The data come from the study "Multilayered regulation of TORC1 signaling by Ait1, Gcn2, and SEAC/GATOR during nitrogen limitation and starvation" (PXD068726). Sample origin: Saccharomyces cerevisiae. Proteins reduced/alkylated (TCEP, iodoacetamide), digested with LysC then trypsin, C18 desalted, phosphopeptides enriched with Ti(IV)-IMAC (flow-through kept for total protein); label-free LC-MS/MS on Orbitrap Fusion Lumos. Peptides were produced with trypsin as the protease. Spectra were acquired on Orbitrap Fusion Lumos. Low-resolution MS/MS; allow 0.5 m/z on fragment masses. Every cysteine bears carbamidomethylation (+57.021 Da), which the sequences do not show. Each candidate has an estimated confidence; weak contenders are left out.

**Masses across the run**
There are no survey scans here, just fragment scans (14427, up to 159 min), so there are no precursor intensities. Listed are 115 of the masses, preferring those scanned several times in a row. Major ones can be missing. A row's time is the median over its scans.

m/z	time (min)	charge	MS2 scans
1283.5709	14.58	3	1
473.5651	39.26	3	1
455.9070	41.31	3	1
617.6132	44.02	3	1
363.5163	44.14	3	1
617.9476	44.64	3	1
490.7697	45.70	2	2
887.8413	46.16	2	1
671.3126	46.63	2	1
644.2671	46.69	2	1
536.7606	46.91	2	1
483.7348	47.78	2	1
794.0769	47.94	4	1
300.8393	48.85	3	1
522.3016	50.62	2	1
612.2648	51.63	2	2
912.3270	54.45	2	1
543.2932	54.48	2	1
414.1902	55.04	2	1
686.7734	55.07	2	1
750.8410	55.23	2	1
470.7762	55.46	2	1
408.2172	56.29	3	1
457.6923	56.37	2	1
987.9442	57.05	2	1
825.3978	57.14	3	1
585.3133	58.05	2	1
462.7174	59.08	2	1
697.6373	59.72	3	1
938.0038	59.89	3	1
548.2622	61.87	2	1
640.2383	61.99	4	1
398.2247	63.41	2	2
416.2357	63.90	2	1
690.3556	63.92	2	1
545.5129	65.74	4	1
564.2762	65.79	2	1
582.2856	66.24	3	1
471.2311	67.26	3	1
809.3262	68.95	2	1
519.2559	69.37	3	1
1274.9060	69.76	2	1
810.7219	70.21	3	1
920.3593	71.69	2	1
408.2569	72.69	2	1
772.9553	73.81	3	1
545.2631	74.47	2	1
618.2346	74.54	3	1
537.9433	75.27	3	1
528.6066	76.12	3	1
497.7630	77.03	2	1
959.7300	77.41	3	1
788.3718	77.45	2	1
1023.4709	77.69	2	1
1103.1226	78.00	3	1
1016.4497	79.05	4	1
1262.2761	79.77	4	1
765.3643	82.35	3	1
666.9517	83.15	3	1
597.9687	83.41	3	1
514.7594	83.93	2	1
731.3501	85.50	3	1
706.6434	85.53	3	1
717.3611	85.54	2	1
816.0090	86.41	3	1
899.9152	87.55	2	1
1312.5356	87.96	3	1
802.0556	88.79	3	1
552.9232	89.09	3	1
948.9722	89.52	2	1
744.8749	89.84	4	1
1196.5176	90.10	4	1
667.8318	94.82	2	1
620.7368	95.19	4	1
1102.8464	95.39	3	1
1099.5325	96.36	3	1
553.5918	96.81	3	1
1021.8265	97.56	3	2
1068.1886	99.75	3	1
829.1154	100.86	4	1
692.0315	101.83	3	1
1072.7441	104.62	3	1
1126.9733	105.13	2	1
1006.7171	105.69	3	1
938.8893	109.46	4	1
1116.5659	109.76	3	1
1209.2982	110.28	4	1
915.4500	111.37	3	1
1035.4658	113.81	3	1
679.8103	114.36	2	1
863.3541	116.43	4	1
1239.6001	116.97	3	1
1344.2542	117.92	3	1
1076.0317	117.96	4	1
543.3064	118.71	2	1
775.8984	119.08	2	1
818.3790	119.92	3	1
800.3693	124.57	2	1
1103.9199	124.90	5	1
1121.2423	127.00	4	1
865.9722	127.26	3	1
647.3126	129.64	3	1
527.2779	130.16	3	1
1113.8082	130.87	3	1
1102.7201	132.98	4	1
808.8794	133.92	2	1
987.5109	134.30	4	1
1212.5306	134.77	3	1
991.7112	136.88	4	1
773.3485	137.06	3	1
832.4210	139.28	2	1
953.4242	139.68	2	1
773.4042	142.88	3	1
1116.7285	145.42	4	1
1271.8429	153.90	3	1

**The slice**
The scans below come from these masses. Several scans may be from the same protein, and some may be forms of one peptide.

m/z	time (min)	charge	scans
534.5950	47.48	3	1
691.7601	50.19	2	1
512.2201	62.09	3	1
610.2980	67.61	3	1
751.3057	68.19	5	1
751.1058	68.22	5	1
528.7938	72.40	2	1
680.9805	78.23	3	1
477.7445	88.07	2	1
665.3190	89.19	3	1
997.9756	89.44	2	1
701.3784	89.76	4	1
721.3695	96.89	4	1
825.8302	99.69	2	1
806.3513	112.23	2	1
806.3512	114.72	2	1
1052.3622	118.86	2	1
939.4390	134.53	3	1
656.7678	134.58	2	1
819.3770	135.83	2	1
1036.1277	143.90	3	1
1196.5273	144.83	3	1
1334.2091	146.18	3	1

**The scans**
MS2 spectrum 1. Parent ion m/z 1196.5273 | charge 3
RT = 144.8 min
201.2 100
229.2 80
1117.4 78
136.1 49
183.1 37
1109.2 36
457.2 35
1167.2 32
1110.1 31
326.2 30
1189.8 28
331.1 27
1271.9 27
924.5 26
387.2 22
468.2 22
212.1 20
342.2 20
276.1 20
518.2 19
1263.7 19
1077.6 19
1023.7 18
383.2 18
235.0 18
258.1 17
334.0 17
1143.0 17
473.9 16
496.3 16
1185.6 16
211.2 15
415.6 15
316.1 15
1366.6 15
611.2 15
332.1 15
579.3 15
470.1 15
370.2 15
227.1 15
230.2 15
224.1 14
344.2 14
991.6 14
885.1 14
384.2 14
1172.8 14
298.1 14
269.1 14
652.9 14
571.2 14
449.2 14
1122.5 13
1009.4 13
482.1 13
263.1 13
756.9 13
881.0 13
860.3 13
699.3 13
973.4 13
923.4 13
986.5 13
Peak annotations: y2 = 276.1, y4 = 518.2, y11(2+) = 652.9, y23(3+) = 881.0, b2 = 229.2, b3 = 342.2, b4 = 457.2, b20(2+) = 1077.6, y3-18 = 387.2, y20-98(2+) = 1109.2, b2-18 = 211.2, a2 = 201.2
Top candidate: DLLDFAGTNPLDGIDS[+79.9663]QDEGEDAERNSNIEEK as its M+1 isotope (confidence 45%) or DLLDFAGTNPLDGIDSQDEGEDAERNS[+79.9663]NIEEK as its M+1 isotope (confidence 35%) or something else (confidence 20%)
Too few site-determining ions to place the modification firmly.
From: Nucleolar complex protein 2 (NOC2, P39744)

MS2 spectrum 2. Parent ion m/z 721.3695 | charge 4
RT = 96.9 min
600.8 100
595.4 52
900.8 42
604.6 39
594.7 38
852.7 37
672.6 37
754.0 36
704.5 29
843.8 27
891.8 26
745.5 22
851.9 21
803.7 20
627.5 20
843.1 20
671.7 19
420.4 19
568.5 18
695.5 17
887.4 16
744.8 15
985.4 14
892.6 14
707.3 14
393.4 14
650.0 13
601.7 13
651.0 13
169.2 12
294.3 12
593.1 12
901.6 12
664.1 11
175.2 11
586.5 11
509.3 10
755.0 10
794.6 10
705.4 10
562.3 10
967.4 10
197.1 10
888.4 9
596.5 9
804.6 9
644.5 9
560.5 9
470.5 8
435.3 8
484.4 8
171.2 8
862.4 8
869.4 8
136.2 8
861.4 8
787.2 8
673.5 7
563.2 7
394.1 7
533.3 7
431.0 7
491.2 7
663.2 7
Peak annotations: y1 = 175.2, y5 = 586.5, y7(2+) = 420.4, y11(2+) = 604.6, y13(2+) = 704.5, y15(2+) = 803.7, y16(2+) = 851.9, y17(2+) = 900.8, y17(3+) = 600.8, b5-18 = 509.3, b7-98 = 707.3, b9-98 = 985.4, a2 = 171.2, y14(2+) or y20(3+) = 754.0
Top candidate: TPARTPT[+79.9663]PT[+79.9663]PPVVAEPAISPRPVSQR (confidence 25%) or T[+79.9663]PART[+79.9663]PTPTPPVVAEPAISPRPVSQR (confidence 20%) or T[+79.9663]PARTPTPT[+79.9663]PPVVAEPAISPRPVSQR (confidence 15%) or T[+79.9663]PARTPT[+79.9663]PTPPVVAEPAISPRPVSQR (confidence 10%) or something else (confidence 30%)
Too few site-determining ions to place the modification firmly.
From: Protein SLA2 (SLA2, P33338), if the peptide is right

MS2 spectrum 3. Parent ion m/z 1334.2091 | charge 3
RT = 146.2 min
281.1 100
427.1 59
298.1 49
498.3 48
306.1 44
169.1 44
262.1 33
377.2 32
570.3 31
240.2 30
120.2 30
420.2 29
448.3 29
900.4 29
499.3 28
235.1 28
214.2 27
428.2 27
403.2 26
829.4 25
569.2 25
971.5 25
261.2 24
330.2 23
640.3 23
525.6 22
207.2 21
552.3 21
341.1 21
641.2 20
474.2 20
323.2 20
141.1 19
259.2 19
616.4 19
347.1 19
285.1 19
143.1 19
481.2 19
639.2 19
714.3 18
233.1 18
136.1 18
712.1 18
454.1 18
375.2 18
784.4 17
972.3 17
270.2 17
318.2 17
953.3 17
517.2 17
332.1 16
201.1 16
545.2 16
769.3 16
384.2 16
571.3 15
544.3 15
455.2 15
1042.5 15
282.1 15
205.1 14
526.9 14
Peak annotations: y2 = 281.1, b2 = 235.1, b3 = 306.1, b4 = 377.2, b5 = 448.3, b7 = 616.4, a2 = 207.2, a5 = 420.2, imm(F) = 120.2, imm(Y) = 136.1
Top candidate: YAAAAPAATSAASGDAAPAEEAAAEEEEES[+79.9663]DDDMGFGLFD (confidence 20%) or YAAAAPAATS[+79.9663]AASGDAAPAEEAAAEEEEESDDDMGFGLFD (confidence 15%) or YAAAAPAATSAAS[+79.9663]GDAAPAEEAAAEEEEESDDDMGFGLFD (confidence 15%) or YAAAAPAAT[+79.9663]SAASGDAAPAEEAAAEEEEESDDDMGFGLFD (confidence 10%) or something else (confidence 40%)
Too few site-determining ions to place the modification firmly.
From: Large ribosomal subunit protein uL10 (RPP0, P05317), if the peptide is right

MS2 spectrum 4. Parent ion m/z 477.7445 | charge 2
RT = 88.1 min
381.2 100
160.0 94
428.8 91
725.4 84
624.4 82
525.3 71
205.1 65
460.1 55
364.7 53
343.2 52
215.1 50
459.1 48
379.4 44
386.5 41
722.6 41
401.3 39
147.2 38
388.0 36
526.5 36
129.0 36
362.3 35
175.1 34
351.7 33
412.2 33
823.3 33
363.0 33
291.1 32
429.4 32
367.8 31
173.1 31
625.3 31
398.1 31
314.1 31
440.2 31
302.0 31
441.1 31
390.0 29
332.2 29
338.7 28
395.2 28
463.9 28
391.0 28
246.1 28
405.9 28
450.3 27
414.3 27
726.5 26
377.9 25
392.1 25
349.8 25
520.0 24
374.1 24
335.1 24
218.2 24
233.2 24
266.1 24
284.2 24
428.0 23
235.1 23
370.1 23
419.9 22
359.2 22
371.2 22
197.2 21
Peak annotations: y1 = 147.2, y2 = 246.1, y3 = 343.2, y6 = 722.6, y7 = 823.3, b2 = 233.2, b3 = 332.2, y1-18 = 129.0, y5-98 = 525.3, y6-98 = 624.4, y7-98 = 725.4, b2-18 = 215.1, b3-18 = 314.1, a2 = 205.1, y4-98 or y7(2+) = 412.2, parent-98(2+) = 428.8, y6-98 13C = 625.3, y7-98 13C = 726.5
Top candidate: MTVIS[+79.9663]PVK (confidence 99%)
From: Protein STB1 (STB1, P42845)

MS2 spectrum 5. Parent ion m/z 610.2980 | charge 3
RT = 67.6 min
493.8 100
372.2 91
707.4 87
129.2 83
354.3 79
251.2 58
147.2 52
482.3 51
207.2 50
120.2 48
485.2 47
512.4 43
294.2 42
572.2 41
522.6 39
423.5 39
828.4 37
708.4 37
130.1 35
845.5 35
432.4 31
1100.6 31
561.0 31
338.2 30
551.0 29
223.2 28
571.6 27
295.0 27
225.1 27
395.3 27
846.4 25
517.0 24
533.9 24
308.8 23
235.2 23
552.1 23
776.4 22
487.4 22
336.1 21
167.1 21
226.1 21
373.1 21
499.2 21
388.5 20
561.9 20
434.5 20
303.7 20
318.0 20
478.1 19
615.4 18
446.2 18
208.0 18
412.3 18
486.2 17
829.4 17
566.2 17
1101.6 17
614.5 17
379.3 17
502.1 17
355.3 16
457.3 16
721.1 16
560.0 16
Peak annotations: y1 = 147.2, y2 = 294.2, y3 = 395.3, y4 = 482.3, y6 = 707.4, y9(2+) = 517.0, b2 = 235.2, b3 = 372.2, b4 = 485.2, b9(2+) = 478.1, y1-18 = 129.2, y7-98 = 776.4, y8-98(2+) = 432.4, a2 = 207.2, a4 = 457.3, y11-98(2+) or y10(2+) = 560.0, imm(F) = 120.2, b3 13C = 373.1, b4 13C = 486.2, y6 13C = 708.4
Top candidate: FSHIKPSASS[+79.9663]PQSTFK (confidence 90%) or FSHIKPSAS[+79.9663]SPQSTFK (confidence 5%)
Too few site-determining ions to place the modification firmly.
From: Protein STB1 (STB1, P42845)

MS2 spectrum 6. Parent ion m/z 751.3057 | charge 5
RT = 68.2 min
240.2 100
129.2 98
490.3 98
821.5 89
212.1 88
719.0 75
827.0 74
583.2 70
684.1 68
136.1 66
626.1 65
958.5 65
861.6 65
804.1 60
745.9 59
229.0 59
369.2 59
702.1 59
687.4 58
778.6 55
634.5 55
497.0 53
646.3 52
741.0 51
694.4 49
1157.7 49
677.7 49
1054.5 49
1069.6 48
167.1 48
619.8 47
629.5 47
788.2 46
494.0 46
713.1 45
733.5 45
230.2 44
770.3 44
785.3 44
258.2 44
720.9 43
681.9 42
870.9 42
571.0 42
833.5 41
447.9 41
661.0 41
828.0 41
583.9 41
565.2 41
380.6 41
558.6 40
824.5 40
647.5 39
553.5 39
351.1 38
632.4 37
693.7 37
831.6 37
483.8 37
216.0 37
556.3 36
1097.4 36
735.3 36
Peak annotations: nothing assigned
Top candidate: unknown

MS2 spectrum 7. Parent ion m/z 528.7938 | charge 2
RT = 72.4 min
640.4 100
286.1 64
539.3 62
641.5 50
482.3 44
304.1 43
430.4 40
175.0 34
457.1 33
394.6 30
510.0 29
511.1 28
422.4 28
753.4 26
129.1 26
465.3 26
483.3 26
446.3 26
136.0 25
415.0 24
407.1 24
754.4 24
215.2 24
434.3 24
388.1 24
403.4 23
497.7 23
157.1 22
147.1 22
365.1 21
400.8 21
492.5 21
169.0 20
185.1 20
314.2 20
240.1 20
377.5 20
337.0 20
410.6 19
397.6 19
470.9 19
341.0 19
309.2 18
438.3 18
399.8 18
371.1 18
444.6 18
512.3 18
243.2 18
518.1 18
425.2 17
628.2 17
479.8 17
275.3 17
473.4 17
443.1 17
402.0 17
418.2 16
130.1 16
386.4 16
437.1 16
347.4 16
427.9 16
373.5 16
Peak annotations: y4 = 482.3, y5 = 539.3, y6 = 640.4, y7 = 753.4, b3 = 304.1, b5 = 518.1, b3-18 = 286.1, a2 = 147.1, b2-18 or y1-18 = 157.1, b2 or y1 = 175.0, y6 13C = 641.5
Top candidate: SSEITGPPLR (confidence 98%)
From: Malate synthase 2 (DAL7, P21826)

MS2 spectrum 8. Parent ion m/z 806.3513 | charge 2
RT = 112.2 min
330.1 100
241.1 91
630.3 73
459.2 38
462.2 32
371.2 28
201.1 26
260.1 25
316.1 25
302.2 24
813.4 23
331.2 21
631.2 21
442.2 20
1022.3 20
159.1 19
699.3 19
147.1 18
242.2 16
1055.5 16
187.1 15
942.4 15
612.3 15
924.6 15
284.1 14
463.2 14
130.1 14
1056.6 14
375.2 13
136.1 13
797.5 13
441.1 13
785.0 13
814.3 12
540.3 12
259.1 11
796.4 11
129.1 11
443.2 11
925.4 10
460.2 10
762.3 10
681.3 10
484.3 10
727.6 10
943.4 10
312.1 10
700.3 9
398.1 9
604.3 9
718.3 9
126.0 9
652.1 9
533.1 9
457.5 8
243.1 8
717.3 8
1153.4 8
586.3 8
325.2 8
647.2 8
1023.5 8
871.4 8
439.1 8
Peak annotations: y1 = 147.1, y2 = 260.1, y3 = 375.2, y4 = 462.2, y6 = 630.3, y10 = 1153.4, b2 = 259.1, b3 = 330.1, b4 = 459.2, y1-18 = 129.1, y6-18 = 612.3, y7-98 = 699.3, y8-98 = 813.4, y9-98 = 942.4, y10-98 = 1055.5, b2-18 = 241.1, b3-18 = 312.1, b4-18 = 441.1, a3 = 302.2, b4 13C = 460.2, y6 13C = 631.2, y7-98 13C = 700.3, y8-98 13C = 814.3, y9-98 13C = 943.4
Top candidate: [+42.0106]-TDAEIENS[+79.9663]PASDLK (confidence 99%)
From: Methionine aminopeptidase 2 (MAP2, P38174)

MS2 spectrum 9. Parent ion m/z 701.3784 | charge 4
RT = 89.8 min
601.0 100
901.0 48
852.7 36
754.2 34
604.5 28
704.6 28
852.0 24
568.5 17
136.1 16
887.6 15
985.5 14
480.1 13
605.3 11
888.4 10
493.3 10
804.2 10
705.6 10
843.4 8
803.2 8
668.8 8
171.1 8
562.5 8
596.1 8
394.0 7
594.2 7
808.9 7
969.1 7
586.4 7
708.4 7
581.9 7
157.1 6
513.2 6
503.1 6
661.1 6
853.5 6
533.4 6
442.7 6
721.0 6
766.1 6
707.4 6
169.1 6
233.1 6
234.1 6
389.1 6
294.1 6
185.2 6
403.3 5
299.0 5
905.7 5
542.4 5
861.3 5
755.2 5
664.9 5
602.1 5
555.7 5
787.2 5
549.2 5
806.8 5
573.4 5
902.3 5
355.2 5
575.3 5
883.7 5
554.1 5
Peak annotations: y5 = 586.4, y11(2+) = 604.5, y12(2+) = 668.8, y13(2+) = 704.6, y14(2+) = 754.2, y16(2+) = 852.0, y17(2+) = 901.0, y17(3+) = 601.0, y1-18 = 157.1, b9-18 = 985.5, a2 = 171.1, y16(3+) or y5-18 = 568.5
Top candidate: TPARTPT[+79.9663]PTPPVVAEPAISPRPVSQR (confidence 60%) or T[+79.9663]PARTPTPTPPVVAEPAISPRPVSQR (confidence 10%) or TPARTPTPT[+79.9663]PPVVAEPAISPRPVSQR (confidence 10%) or TPART[+79.9663]PTPTPPVVAEPAISPRPVSQR (confidence 10%)
Too few site-determining ions to place the modification firmly.
From: Protein SLA2 (SLA2, P33338)

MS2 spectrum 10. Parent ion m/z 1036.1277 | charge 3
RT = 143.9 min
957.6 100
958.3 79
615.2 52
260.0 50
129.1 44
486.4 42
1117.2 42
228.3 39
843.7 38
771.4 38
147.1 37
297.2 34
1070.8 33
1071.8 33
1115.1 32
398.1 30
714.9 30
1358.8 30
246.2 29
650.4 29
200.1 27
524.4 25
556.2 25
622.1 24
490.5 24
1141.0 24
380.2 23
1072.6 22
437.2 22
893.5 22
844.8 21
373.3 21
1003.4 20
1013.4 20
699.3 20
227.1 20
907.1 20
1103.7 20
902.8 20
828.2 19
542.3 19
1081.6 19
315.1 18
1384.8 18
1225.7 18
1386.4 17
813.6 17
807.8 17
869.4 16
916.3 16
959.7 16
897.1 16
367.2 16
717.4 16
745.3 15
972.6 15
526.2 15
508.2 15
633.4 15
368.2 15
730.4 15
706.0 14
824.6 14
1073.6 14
Peak annotations: y1 = 147.1, y2 = 260.0, y3 = 373.3, y4 = 486.4, y5 = 615.2, y6 = 730.4, y7 = 843.7, y12 = 1358.8, y18(2+) = 957.6, y20(2+) = 1070.8, b3 = 246.2, y1-18 = 129.1, y15-18(2+) = 828.2, b4-18 = 315.1, b10-98 = 869.4, y7 13C = 844.8
Top candidate: SGTSTGS[+79.9663]AGT[+79.9663]PEPGSGEKGDDIDLDELLLK (confidence 40%) or SGTS[+79.9663]TGSAGT[+79.9663]PEPGSGEKGDDIDLDELLLK (confidence 15%) or SGTST[+79.9663]GSAGT[+79.9663]PEPGSGEKGDDIDLDELLLK (confidence 10%) or SGT[+79.9663]STGSAGT[+79.9663]PEPGSGEKGDDIDLDELLLK (confidence 5%) or something else (confidence 30%)
Too few site-determining ions to place the modification firmly.
From: ISWI chromatin-remodeling complex ATPase ISW1 (ISW1, P38144), if the peptide is right

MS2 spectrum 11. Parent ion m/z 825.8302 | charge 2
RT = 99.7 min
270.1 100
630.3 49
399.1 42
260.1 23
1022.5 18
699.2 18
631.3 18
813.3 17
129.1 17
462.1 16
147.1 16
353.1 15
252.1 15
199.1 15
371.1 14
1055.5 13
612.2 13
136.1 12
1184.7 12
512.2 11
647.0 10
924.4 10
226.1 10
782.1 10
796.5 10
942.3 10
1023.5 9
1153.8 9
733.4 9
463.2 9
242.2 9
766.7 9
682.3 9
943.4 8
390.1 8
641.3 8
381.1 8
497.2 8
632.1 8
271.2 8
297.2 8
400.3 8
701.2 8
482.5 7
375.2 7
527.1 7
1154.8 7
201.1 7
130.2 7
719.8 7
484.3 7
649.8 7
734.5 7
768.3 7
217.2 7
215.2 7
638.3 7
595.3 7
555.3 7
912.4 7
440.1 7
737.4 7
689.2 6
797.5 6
Peak annotations: y1 = 147.1, y2 = 260.1, y3 = 375.2, y4 = 462.1, y6 = 630.3, b2 = 297.2, b4 = 497.2, y1-18 = 129.1, y2-18 = 242.2, y6-18 = 612.2, y7-98 = 699.2, y8-98 = 813.3, y9-98 = 942.3, y9-18 = 1022.5, y10-98 = 1055.5, y11-98 = 1184.7, b2-98 = 199.1, b3-98 = 270.1, b5-98 = 512.2, b6-98 = 641.3, b4-98 or y7(2+) = 399.1, y6 13C = 631.3, y9-18 13C = 1023.5
Top candidate: T[+79.9663]DAEIENS[+79.9663]PASDLK as its M+1 isotope (confidence 99%)
From: Methionine aminopeptidase 2 (MAP2, P38174)

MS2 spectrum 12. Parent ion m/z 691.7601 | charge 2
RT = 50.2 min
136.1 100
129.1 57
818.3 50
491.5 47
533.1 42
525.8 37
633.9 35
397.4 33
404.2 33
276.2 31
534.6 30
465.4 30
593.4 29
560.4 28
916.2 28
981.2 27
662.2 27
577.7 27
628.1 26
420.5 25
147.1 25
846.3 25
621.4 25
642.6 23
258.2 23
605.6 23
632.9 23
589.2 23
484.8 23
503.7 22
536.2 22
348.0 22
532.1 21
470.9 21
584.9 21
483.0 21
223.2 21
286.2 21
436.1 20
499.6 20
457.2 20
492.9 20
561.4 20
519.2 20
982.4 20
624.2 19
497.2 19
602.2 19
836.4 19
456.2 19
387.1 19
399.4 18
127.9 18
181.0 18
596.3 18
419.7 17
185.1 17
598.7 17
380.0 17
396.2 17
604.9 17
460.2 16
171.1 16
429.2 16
Peak annotations: y1 = 147.1, y2 = 276.2, y3 = 404.2, y4 = 533.1, y5 = 662.2, y7 = 916.2, b5 = 633.9, y1-18 = 129.1, y3-17 = 387.1, y7-98 = 818.3, y8-98(2+) = 491.5, b3-18 = 286.2, b5-98 = 536.2, imm(Y) = 136.1
Top candidate: ESSYS[+79.9663]SEEQEK (confidence 55%) or ESSYSS[+79.9663]EEQEK (confidence 20%) or ESS[+79.9663]YSSEEQEK (confidence 15%) or ES[+79.9663]SYSSEEQEK (confidence 5%)
Too few site-determining ions to place the modification firmly.
From: ATP-dependent RNA helicase DBP7 (DBP7, P36120)

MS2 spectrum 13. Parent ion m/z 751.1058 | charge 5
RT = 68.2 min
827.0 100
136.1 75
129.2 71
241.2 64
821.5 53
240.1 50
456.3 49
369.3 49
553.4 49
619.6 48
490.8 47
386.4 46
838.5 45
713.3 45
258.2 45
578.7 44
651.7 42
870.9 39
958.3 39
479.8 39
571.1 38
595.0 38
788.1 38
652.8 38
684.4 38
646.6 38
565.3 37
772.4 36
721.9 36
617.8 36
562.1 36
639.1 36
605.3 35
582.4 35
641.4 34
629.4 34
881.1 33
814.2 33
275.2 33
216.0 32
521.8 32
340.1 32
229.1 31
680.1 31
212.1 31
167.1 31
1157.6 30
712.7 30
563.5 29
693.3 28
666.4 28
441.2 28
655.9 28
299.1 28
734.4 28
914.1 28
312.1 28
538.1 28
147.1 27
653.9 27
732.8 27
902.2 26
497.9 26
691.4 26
Peak annotations: y1 = 147.1, b2 = 258.2, b8 = 958.3, b20(2+) = 1157.6, y5-17 = 666.4, imm(Y) = 136.1
Top candidate: EQSDEDSS[+79.9663]SSEEEEDM[+15.9949]GQSMAKLAEKDPEFYK (confidence 15%) or EQSDEDSSSS[+79.9663]EEEEDM[+15.9949]GQSMAKLAEKDPEFYK (confidence 15%) or EQSDEDS[+79.9663]SSSEEEEDM[+15.9949]GQSMAKLAEKDPEFYK (confidence 15%) or EQSDEDSSS[+79.9663]SEEEEDM[+15.9949]GQSMAKLAEKDPEFYK (confidence 15%) or something else (confidence 40%)
Too few site-determining ions to place the modification firmly.
From: Nucleolar complex protein 2 (NOC2, P39744), if the peptide is right

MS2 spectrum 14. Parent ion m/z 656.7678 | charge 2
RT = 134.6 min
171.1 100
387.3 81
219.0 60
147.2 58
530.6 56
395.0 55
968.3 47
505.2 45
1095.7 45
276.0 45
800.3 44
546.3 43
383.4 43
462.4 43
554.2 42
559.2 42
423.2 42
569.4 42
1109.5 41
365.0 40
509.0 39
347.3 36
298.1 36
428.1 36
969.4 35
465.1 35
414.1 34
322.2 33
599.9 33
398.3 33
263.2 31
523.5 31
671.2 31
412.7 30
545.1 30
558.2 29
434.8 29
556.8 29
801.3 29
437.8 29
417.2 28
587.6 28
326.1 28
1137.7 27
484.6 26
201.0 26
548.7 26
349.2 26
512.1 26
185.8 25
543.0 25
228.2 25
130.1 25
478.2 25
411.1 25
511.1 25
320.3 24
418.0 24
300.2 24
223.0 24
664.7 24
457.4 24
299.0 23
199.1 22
Peak annotations: y1 = 147.2, y2 = 276.0, y3 = 423.2, y5 = 671.2, y6 = 800.3, b3 = 414.1, y1-17 = 130.1, y8-98 = 968.3, a2 = 219.0, y6 13C = 801.3, y8-98 13C = 969.4
Top candidate: DMS[+79.9663]VETFFEK (confidence 90%)
From: Nucleolar complex protein 2 (NOC2, P39744)

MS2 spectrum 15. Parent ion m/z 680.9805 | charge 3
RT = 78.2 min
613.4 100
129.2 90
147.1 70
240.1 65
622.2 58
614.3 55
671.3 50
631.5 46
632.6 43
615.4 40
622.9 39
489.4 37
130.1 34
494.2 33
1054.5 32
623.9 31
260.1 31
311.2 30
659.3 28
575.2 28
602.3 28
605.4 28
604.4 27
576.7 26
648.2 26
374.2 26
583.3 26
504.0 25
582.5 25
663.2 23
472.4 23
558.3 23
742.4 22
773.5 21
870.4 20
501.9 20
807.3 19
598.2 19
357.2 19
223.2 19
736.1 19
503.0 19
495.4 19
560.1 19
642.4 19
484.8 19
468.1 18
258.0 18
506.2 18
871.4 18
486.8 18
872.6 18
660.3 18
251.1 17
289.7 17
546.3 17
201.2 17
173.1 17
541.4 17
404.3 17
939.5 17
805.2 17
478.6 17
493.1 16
Peak annotations: nothing assigned
Top candidate: unknown

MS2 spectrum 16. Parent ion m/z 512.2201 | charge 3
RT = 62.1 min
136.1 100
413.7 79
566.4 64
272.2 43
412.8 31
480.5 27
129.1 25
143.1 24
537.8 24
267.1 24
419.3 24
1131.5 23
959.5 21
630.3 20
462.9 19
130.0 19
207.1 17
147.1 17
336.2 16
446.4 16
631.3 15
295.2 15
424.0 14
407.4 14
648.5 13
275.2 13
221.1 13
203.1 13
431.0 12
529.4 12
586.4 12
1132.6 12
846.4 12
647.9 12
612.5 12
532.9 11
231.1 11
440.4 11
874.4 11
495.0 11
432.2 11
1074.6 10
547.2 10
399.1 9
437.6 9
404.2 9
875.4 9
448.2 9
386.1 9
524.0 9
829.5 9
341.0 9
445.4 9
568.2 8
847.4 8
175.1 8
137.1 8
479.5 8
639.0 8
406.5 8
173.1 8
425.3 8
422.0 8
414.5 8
Peak annotations: y1 = 147.1, y2 = 275.2, y3 = 404.2, y8(2+) = 529.4, b2 = 143.1, b8(2+) = 437.6, b10(2+) = 566.4, y1-18 = 129.1, y7-98 = 846.4, y8-98 = 959.5, y8-98(2+) = 480.5, y9-98 = 1074.6, y9-98(2+) = 537.8, y11-98(2+) = 647.9, b10 or y10-98 = 1131.5, parent-98(3+) = 479.5, imm(Y) = 136.1
Top candidate: AAYGDIS[+79.9663]DEEEKK (confidence 99%)
From: ISWI chromatin-remodeling complex ATPase ISW1 (ISW1, P38144)

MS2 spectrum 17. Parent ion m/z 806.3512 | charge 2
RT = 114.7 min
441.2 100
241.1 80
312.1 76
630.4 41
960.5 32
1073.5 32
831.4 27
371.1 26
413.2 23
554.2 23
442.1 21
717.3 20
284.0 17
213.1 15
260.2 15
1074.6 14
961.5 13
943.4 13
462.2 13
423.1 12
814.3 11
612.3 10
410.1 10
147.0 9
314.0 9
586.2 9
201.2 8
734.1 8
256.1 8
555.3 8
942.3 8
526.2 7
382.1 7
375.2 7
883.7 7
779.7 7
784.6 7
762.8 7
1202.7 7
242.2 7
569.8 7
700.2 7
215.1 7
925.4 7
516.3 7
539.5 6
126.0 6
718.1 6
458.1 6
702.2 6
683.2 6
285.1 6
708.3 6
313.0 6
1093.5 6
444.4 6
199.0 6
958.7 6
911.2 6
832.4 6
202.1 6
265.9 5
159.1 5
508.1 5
Same precursor as scan 8, but 2 min later. A modification may sit on another residue here, which would move the fragments between the two sites. Shared peaks include that scan's y1, y2, y3, y4 and y6.
Peak annotations: y1 = 147.0, y2 = 260.2, y3 = 375.2, y4 = 462.2, y6 = 630.4, y7 = 717.3, y8 = 831.4, y9 = 960.5, y10 = 1073.5, y11 = 1202.7, b3 = 410.1, y5-17 = 516.3, y6-18 = 612.3, y8-17 = 814.3, y9-17 = 943.4, b2-98 = 241.1, b3-98 = 312.1, b4-98 = 441.2, b5-98 = 554.2, b6-98 = 683.2, a3 = 382.1, b4-98 13C = 442.1, b5-98 13C = 555.3, y7 13C = 718.1, y8 13C = 832.4, y9 13C = 961.5, y10 13C = 1074.6
Top candidate: [+42.0106]-T[+79.9663]DAEIENSPASDLK (confidence 99%)
From: Methionine aminopeptidase 2 (MAP2, P38174)

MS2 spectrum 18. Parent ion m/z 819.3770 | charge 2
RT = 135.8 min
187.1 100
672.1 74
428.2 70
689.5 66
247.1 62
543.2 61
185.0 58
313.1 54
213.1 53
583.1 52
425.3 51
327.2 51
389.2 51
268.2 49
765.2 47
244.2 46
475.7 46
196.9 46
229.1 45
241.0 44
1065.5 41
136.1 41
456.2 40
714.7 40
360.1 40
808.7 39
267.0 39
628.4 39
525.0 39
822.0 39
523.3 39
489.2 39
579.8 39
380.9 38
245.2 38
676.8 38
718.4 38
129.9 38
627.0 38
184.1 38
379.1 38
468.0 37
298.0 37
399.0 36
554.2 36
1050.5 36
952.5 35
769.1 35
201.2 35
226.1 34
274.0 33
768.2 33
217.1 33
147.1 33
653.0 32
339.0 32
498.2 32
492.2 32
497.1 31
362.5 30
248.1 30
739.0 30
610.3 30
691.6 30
Peak annotations: y2 = 247.1, b3 = 327.2, b4 = 456.2, b9 = 1050.5, b9-98 = 952.5, b10-98 = 1065.5
Top candidate: LVNEPTNS[+79.9663]DIVELD (confidence 65%) or LVNEPT[+79.9663]NSDIVELD (confidence 10%) or something else (confidence 25%)
Too few site-determining ions to place the modification firmly.
From: Ubiquitin-activating enzyme E1-like (UBA2, P52488), if the peptide is right

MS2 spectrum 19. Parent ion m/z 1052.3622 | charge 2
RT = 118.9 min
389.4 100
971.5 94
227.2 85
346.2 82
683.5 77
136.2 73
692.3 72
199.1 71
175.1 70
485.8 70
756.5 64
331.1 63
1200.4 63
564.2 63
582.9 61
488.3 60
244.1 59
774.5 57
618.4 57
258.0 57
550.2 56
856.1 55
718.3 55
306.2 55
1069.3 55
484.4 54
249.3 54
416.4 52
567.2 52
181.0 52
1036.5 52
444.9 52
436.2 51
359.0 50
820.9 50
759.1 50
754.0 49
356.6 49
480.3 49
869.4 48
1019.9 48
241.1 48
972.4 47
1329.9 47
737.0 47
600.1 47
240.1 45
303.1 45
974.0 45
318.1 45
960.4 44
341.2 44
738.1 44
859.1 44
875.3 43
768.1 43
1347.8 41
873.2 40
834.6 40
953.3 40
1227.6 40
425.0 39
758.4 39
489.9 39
Peak annotations: nothing assigned
Top candidate: unassigned

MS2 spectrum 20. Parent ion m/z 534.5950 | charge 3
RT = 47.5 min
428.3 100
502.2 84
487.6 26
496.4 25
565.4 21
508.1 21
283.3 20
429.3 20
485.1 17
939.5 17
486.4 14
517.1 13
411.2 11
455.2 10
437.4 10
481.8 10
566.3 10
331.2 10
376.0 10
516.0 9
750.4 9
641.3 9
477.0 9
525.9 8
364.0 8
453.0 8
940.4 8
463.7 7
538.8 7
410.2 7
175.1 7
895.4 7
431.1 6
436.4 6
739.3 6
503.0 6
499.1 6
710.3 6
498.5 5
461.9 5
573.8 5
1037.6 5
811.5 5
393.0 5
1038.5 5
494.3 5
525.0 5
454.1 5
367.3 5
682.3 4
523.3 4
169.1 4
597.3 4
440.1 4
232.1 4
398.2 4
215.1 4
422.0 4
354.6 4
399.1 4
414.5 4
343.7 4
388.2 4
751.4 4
Peak annotations: y1 = 175.1, y2 = 232.1, y3 = 331.2, y4 = 428.3, y5 = 565.4, y5(2+) = 283.3, y7 = 750.4, y7(2+) = 376.0, b5 = 682.3, b6 = 739.3, b9 = 1037.6, y4-17 = 411.2, b6-98 = 641.3, b8-98 = 811.5, b9-98 = 939.5, b10-98(2+) = 538.8, b8(2+) or b4-98 = 455.2, parent-98(3+) = 502.2, y4 13C = 429.3, y5 13C = 566.3, y7 13C = 751.4, b9-98 13C = 940.4
Top candidate: RQTS[+79.9663]EGLGQHPVGR (confidence 50%) or RQT[+79.9663]SEGLGQHPVGR (confidence 45%)
Too few site-determining ions to place the modification firmly.
From: Ubiquitin fusion degradation protein 4 (UFD4, P33202)

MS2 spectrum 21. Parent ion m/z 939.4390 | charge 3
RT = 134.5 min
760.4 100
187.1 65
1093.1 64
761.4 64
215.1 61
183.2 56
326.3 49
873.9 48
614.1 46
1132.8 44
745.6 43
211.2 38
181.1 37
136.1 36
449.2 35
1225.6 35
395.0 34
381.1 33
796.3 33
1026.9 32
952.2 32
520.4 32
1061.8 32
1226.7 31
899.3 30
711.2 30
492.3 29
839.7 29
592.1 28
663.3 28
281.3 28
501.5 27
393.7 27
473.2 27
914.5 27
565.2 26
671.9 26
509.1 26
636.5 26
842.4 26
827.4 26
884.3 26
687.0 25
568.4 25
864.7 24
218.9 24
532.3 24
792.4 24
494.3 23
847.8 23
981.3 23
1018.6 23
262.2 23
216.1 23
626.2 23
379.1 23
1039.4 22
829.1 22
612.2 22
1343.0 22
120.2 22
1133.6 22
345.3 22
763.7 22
Peak annotations: y4 = 449.2, y7 = 760.4, y10 = 1132.8, y12(2+) = 671.9, b2 = 215.1, b7 = 792.4, b5-18 = 532.3, a2 = 187.1, y6 or b6 = 663.3, imm(Y) = 136.1, y7 13C = 761.4, y10 13C = 1133.6
Top candidate: TLYDGLES[+79.9663]LSDEAPIDEQPTLSQSK (confidence 55%) or TLYDGLESLS[+79.9663]DEAPIDEQPTLSQSK (confidence 30%) or TLY[+79.9663]DGLESLSDEAPIDEQPTLSQSK (confidence 10%)
Too few site-determining ions to place the modification firmly.
From: DASH complex subunit DAD1 (DAD1, Q12248)

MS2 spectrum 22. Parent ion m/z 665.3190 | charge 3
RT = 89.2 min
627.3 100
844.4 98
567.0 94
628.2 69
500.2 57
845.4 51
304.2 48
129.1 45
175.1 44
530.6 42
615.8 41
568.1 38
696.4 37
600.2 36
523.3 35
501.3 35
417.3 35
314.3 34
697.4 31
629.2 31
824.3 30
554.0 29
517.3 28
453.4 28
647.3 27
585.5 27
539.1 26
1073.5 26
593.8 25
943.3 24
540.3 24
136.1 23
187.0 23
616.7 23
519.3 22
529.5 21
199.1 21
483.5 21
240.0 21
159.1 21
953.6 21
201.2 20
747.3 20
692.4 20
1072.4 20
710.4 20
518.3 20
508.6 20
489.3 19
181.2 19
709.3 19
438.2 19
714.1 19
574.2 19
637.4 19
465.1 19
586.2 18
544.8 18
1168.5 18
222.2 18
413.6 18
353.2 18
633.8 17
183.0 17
Peak annotations: y1 = 175.1, y2 = 304.2, y3 = 417.3, y4 = 530.6, y5 = 627.3, y5(2+) = 314.3, y10(2+) = 633.8, b4 = 500.2, b7 = 844.4, b8 = 943.3, b9 = 1072.4, y6-98 = 696.4, y8-98 = 953.6, a1 = 129.1, b7 13C = 845.4
Top candidate: RLDDQTDVEQS[+79.9663]PLLER (confidence 98%)
From: Probable transporter MCH1 (MCH1, Q07376)

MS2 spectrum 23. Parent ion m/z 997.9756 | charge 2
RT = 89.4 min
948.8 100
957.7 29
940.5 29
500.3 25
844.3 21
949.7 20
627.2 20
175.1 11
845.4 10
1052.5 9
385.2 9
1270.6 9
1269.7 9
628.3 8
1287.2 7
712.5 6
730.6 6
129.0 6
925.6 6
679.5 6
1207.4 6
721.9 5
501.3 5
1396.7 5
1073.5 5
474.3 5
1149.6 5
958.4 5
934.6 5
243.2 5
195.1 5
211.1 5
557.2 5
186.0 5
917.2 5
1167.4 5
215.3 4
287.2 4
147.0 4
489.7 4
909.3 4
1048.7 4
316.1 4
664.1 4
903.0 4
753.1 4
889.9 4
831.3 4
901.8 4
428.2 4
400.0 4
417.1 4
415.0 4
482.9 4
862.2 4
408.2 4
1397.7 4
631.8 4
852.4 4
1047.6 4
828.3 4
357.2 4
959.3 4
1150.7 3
Peak annotations: y1 = 175.1, y3 = 417.1, y5 = 627.2, b3 = 385.2, b4 = 500.3, b5 = 628.3, b7 = 844.3, y2-17 = 287.2, y9-98 = 1052.5, y12-98 = 1396.7, b6-17 = 712.5, b8-18 = 925.6, b11-98 = 1269.7, a1 = 129.0, a3 = 357.2, parent-98(2+) = 948.8, b4 13C = 501.3, b7 13C = 845.4, y12-98 13C = 1397.7
Top candidate: RLDDQTDVEQS[+79.9663]PLLER as its M+1 isotope (confidence 99%)
From: Probable transporter MCH1 (MCH1, Q07376)

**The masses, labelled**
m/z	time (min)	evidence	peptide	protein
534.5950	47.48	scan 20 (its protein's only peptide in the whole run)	RQTS[+79.9663]EGLGQHPVGR (site uncertain)	UFD4 (rests on one peptide)
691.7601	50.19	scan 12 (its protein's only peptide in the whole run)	ESSYS[+79.9663]SEEQEK (site uncertain)	DBP7 (rests on one peptide)
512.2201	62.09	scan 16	AAYGDIS[+79.9663]DEEEKK	ISW1
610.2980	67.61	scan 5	FSHIKPSASS[+79.9663]PQSTFK (site uncertain)	STB1
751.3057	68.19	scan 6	unknown	-
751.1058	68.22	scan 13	EQSDEDSS[+79.9663]SSEEEEDM[+15.9949]GQSMAKLAEKDPEFYK (only a guess)	NOC2, if the peptide is right
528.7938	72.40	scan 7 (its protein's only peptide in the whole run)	SSEITGPPLR	DAL7 (rests on one peptide)
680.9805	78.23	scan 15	unknown	-
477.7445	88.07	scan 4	MTVIS[+79.9663]PVK	STB1
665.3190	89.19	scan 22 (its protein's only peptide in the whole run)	RLDDQTDVEQS[+79.9663]PLLER	MCH1 (rests on one peptide)
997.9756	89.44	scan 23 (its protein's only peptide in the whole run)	RLDDQTDVEQS[+79.9663]PLLER as its M+1 isotope	MCH1 (rests on one peptide)
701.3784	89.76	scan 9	TPARTPT[+79.9663]PTPPVVAEPAISPRPVSQR (site uncertain)	SLA2
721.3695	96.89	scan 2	TPARTPT[+79.9663]PT[+79.9663]PPVVAEPAISPRPVSQR (only a guess)	SLA2, if the peptide is right
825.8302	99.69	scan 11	T[+79.9663]DAEIENS[+79.9663]PASDLK as its M+1 isotope	MAP2
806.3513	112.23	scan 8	[+42.0106]-TDAEIENS[+79.9663]PASDLK	MAP2
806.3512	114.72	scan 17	[+42.0106]-T[+79.9663]DAEIENSPASDLK	MAP2
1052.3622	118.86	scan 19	unknown	-
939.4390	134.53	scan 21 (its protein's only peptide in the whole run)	TLYDGLES[+79.9663]LSDEAPIDEQPTLSQSK (site uncertain)	DAD1 (rests on one peptide)
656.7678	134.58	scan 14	DMS[+79.9663]VETFFEK	NOC2
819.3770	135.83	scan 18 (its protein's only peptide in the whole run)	LVNEPTNS[+79.9663]DIVELD (uncertain)	UBA2, if the peptide is right (rests on one peptide)
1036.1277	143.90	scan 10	SGTSTGS[+79.9663]AGT[+79.9663]PEPGSGEKGDDIDLDELLLK (only a guess)	ISW1, if the peptide is right
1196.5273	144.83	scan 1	DLLDFAGTNPLDGIDS[+79.9663]QDEGEDAERNSNIEEK as its M+1 isotope (site uncertain)	NOC2
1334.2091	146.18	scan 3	YAAAAPAATSAASGDAAPAEEAAAEEEEES[+79.9663]DDDMGFGLFD (only a guess)	RPP0, if the peptide is right

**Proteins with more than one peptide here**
- Scans 1 and 14: 2 peptides of Nucleolar complex protein 2 (NOC2, P39744). These scans cover residues 68-77 and 134-165 of its 710 residues. Scan 13 may belong here too.
- Scans 4 and 5: 2 peptides of Protein STB1 (STB1, P42845). These scans cover residues 85-92 and 244-259 of its 420 residues.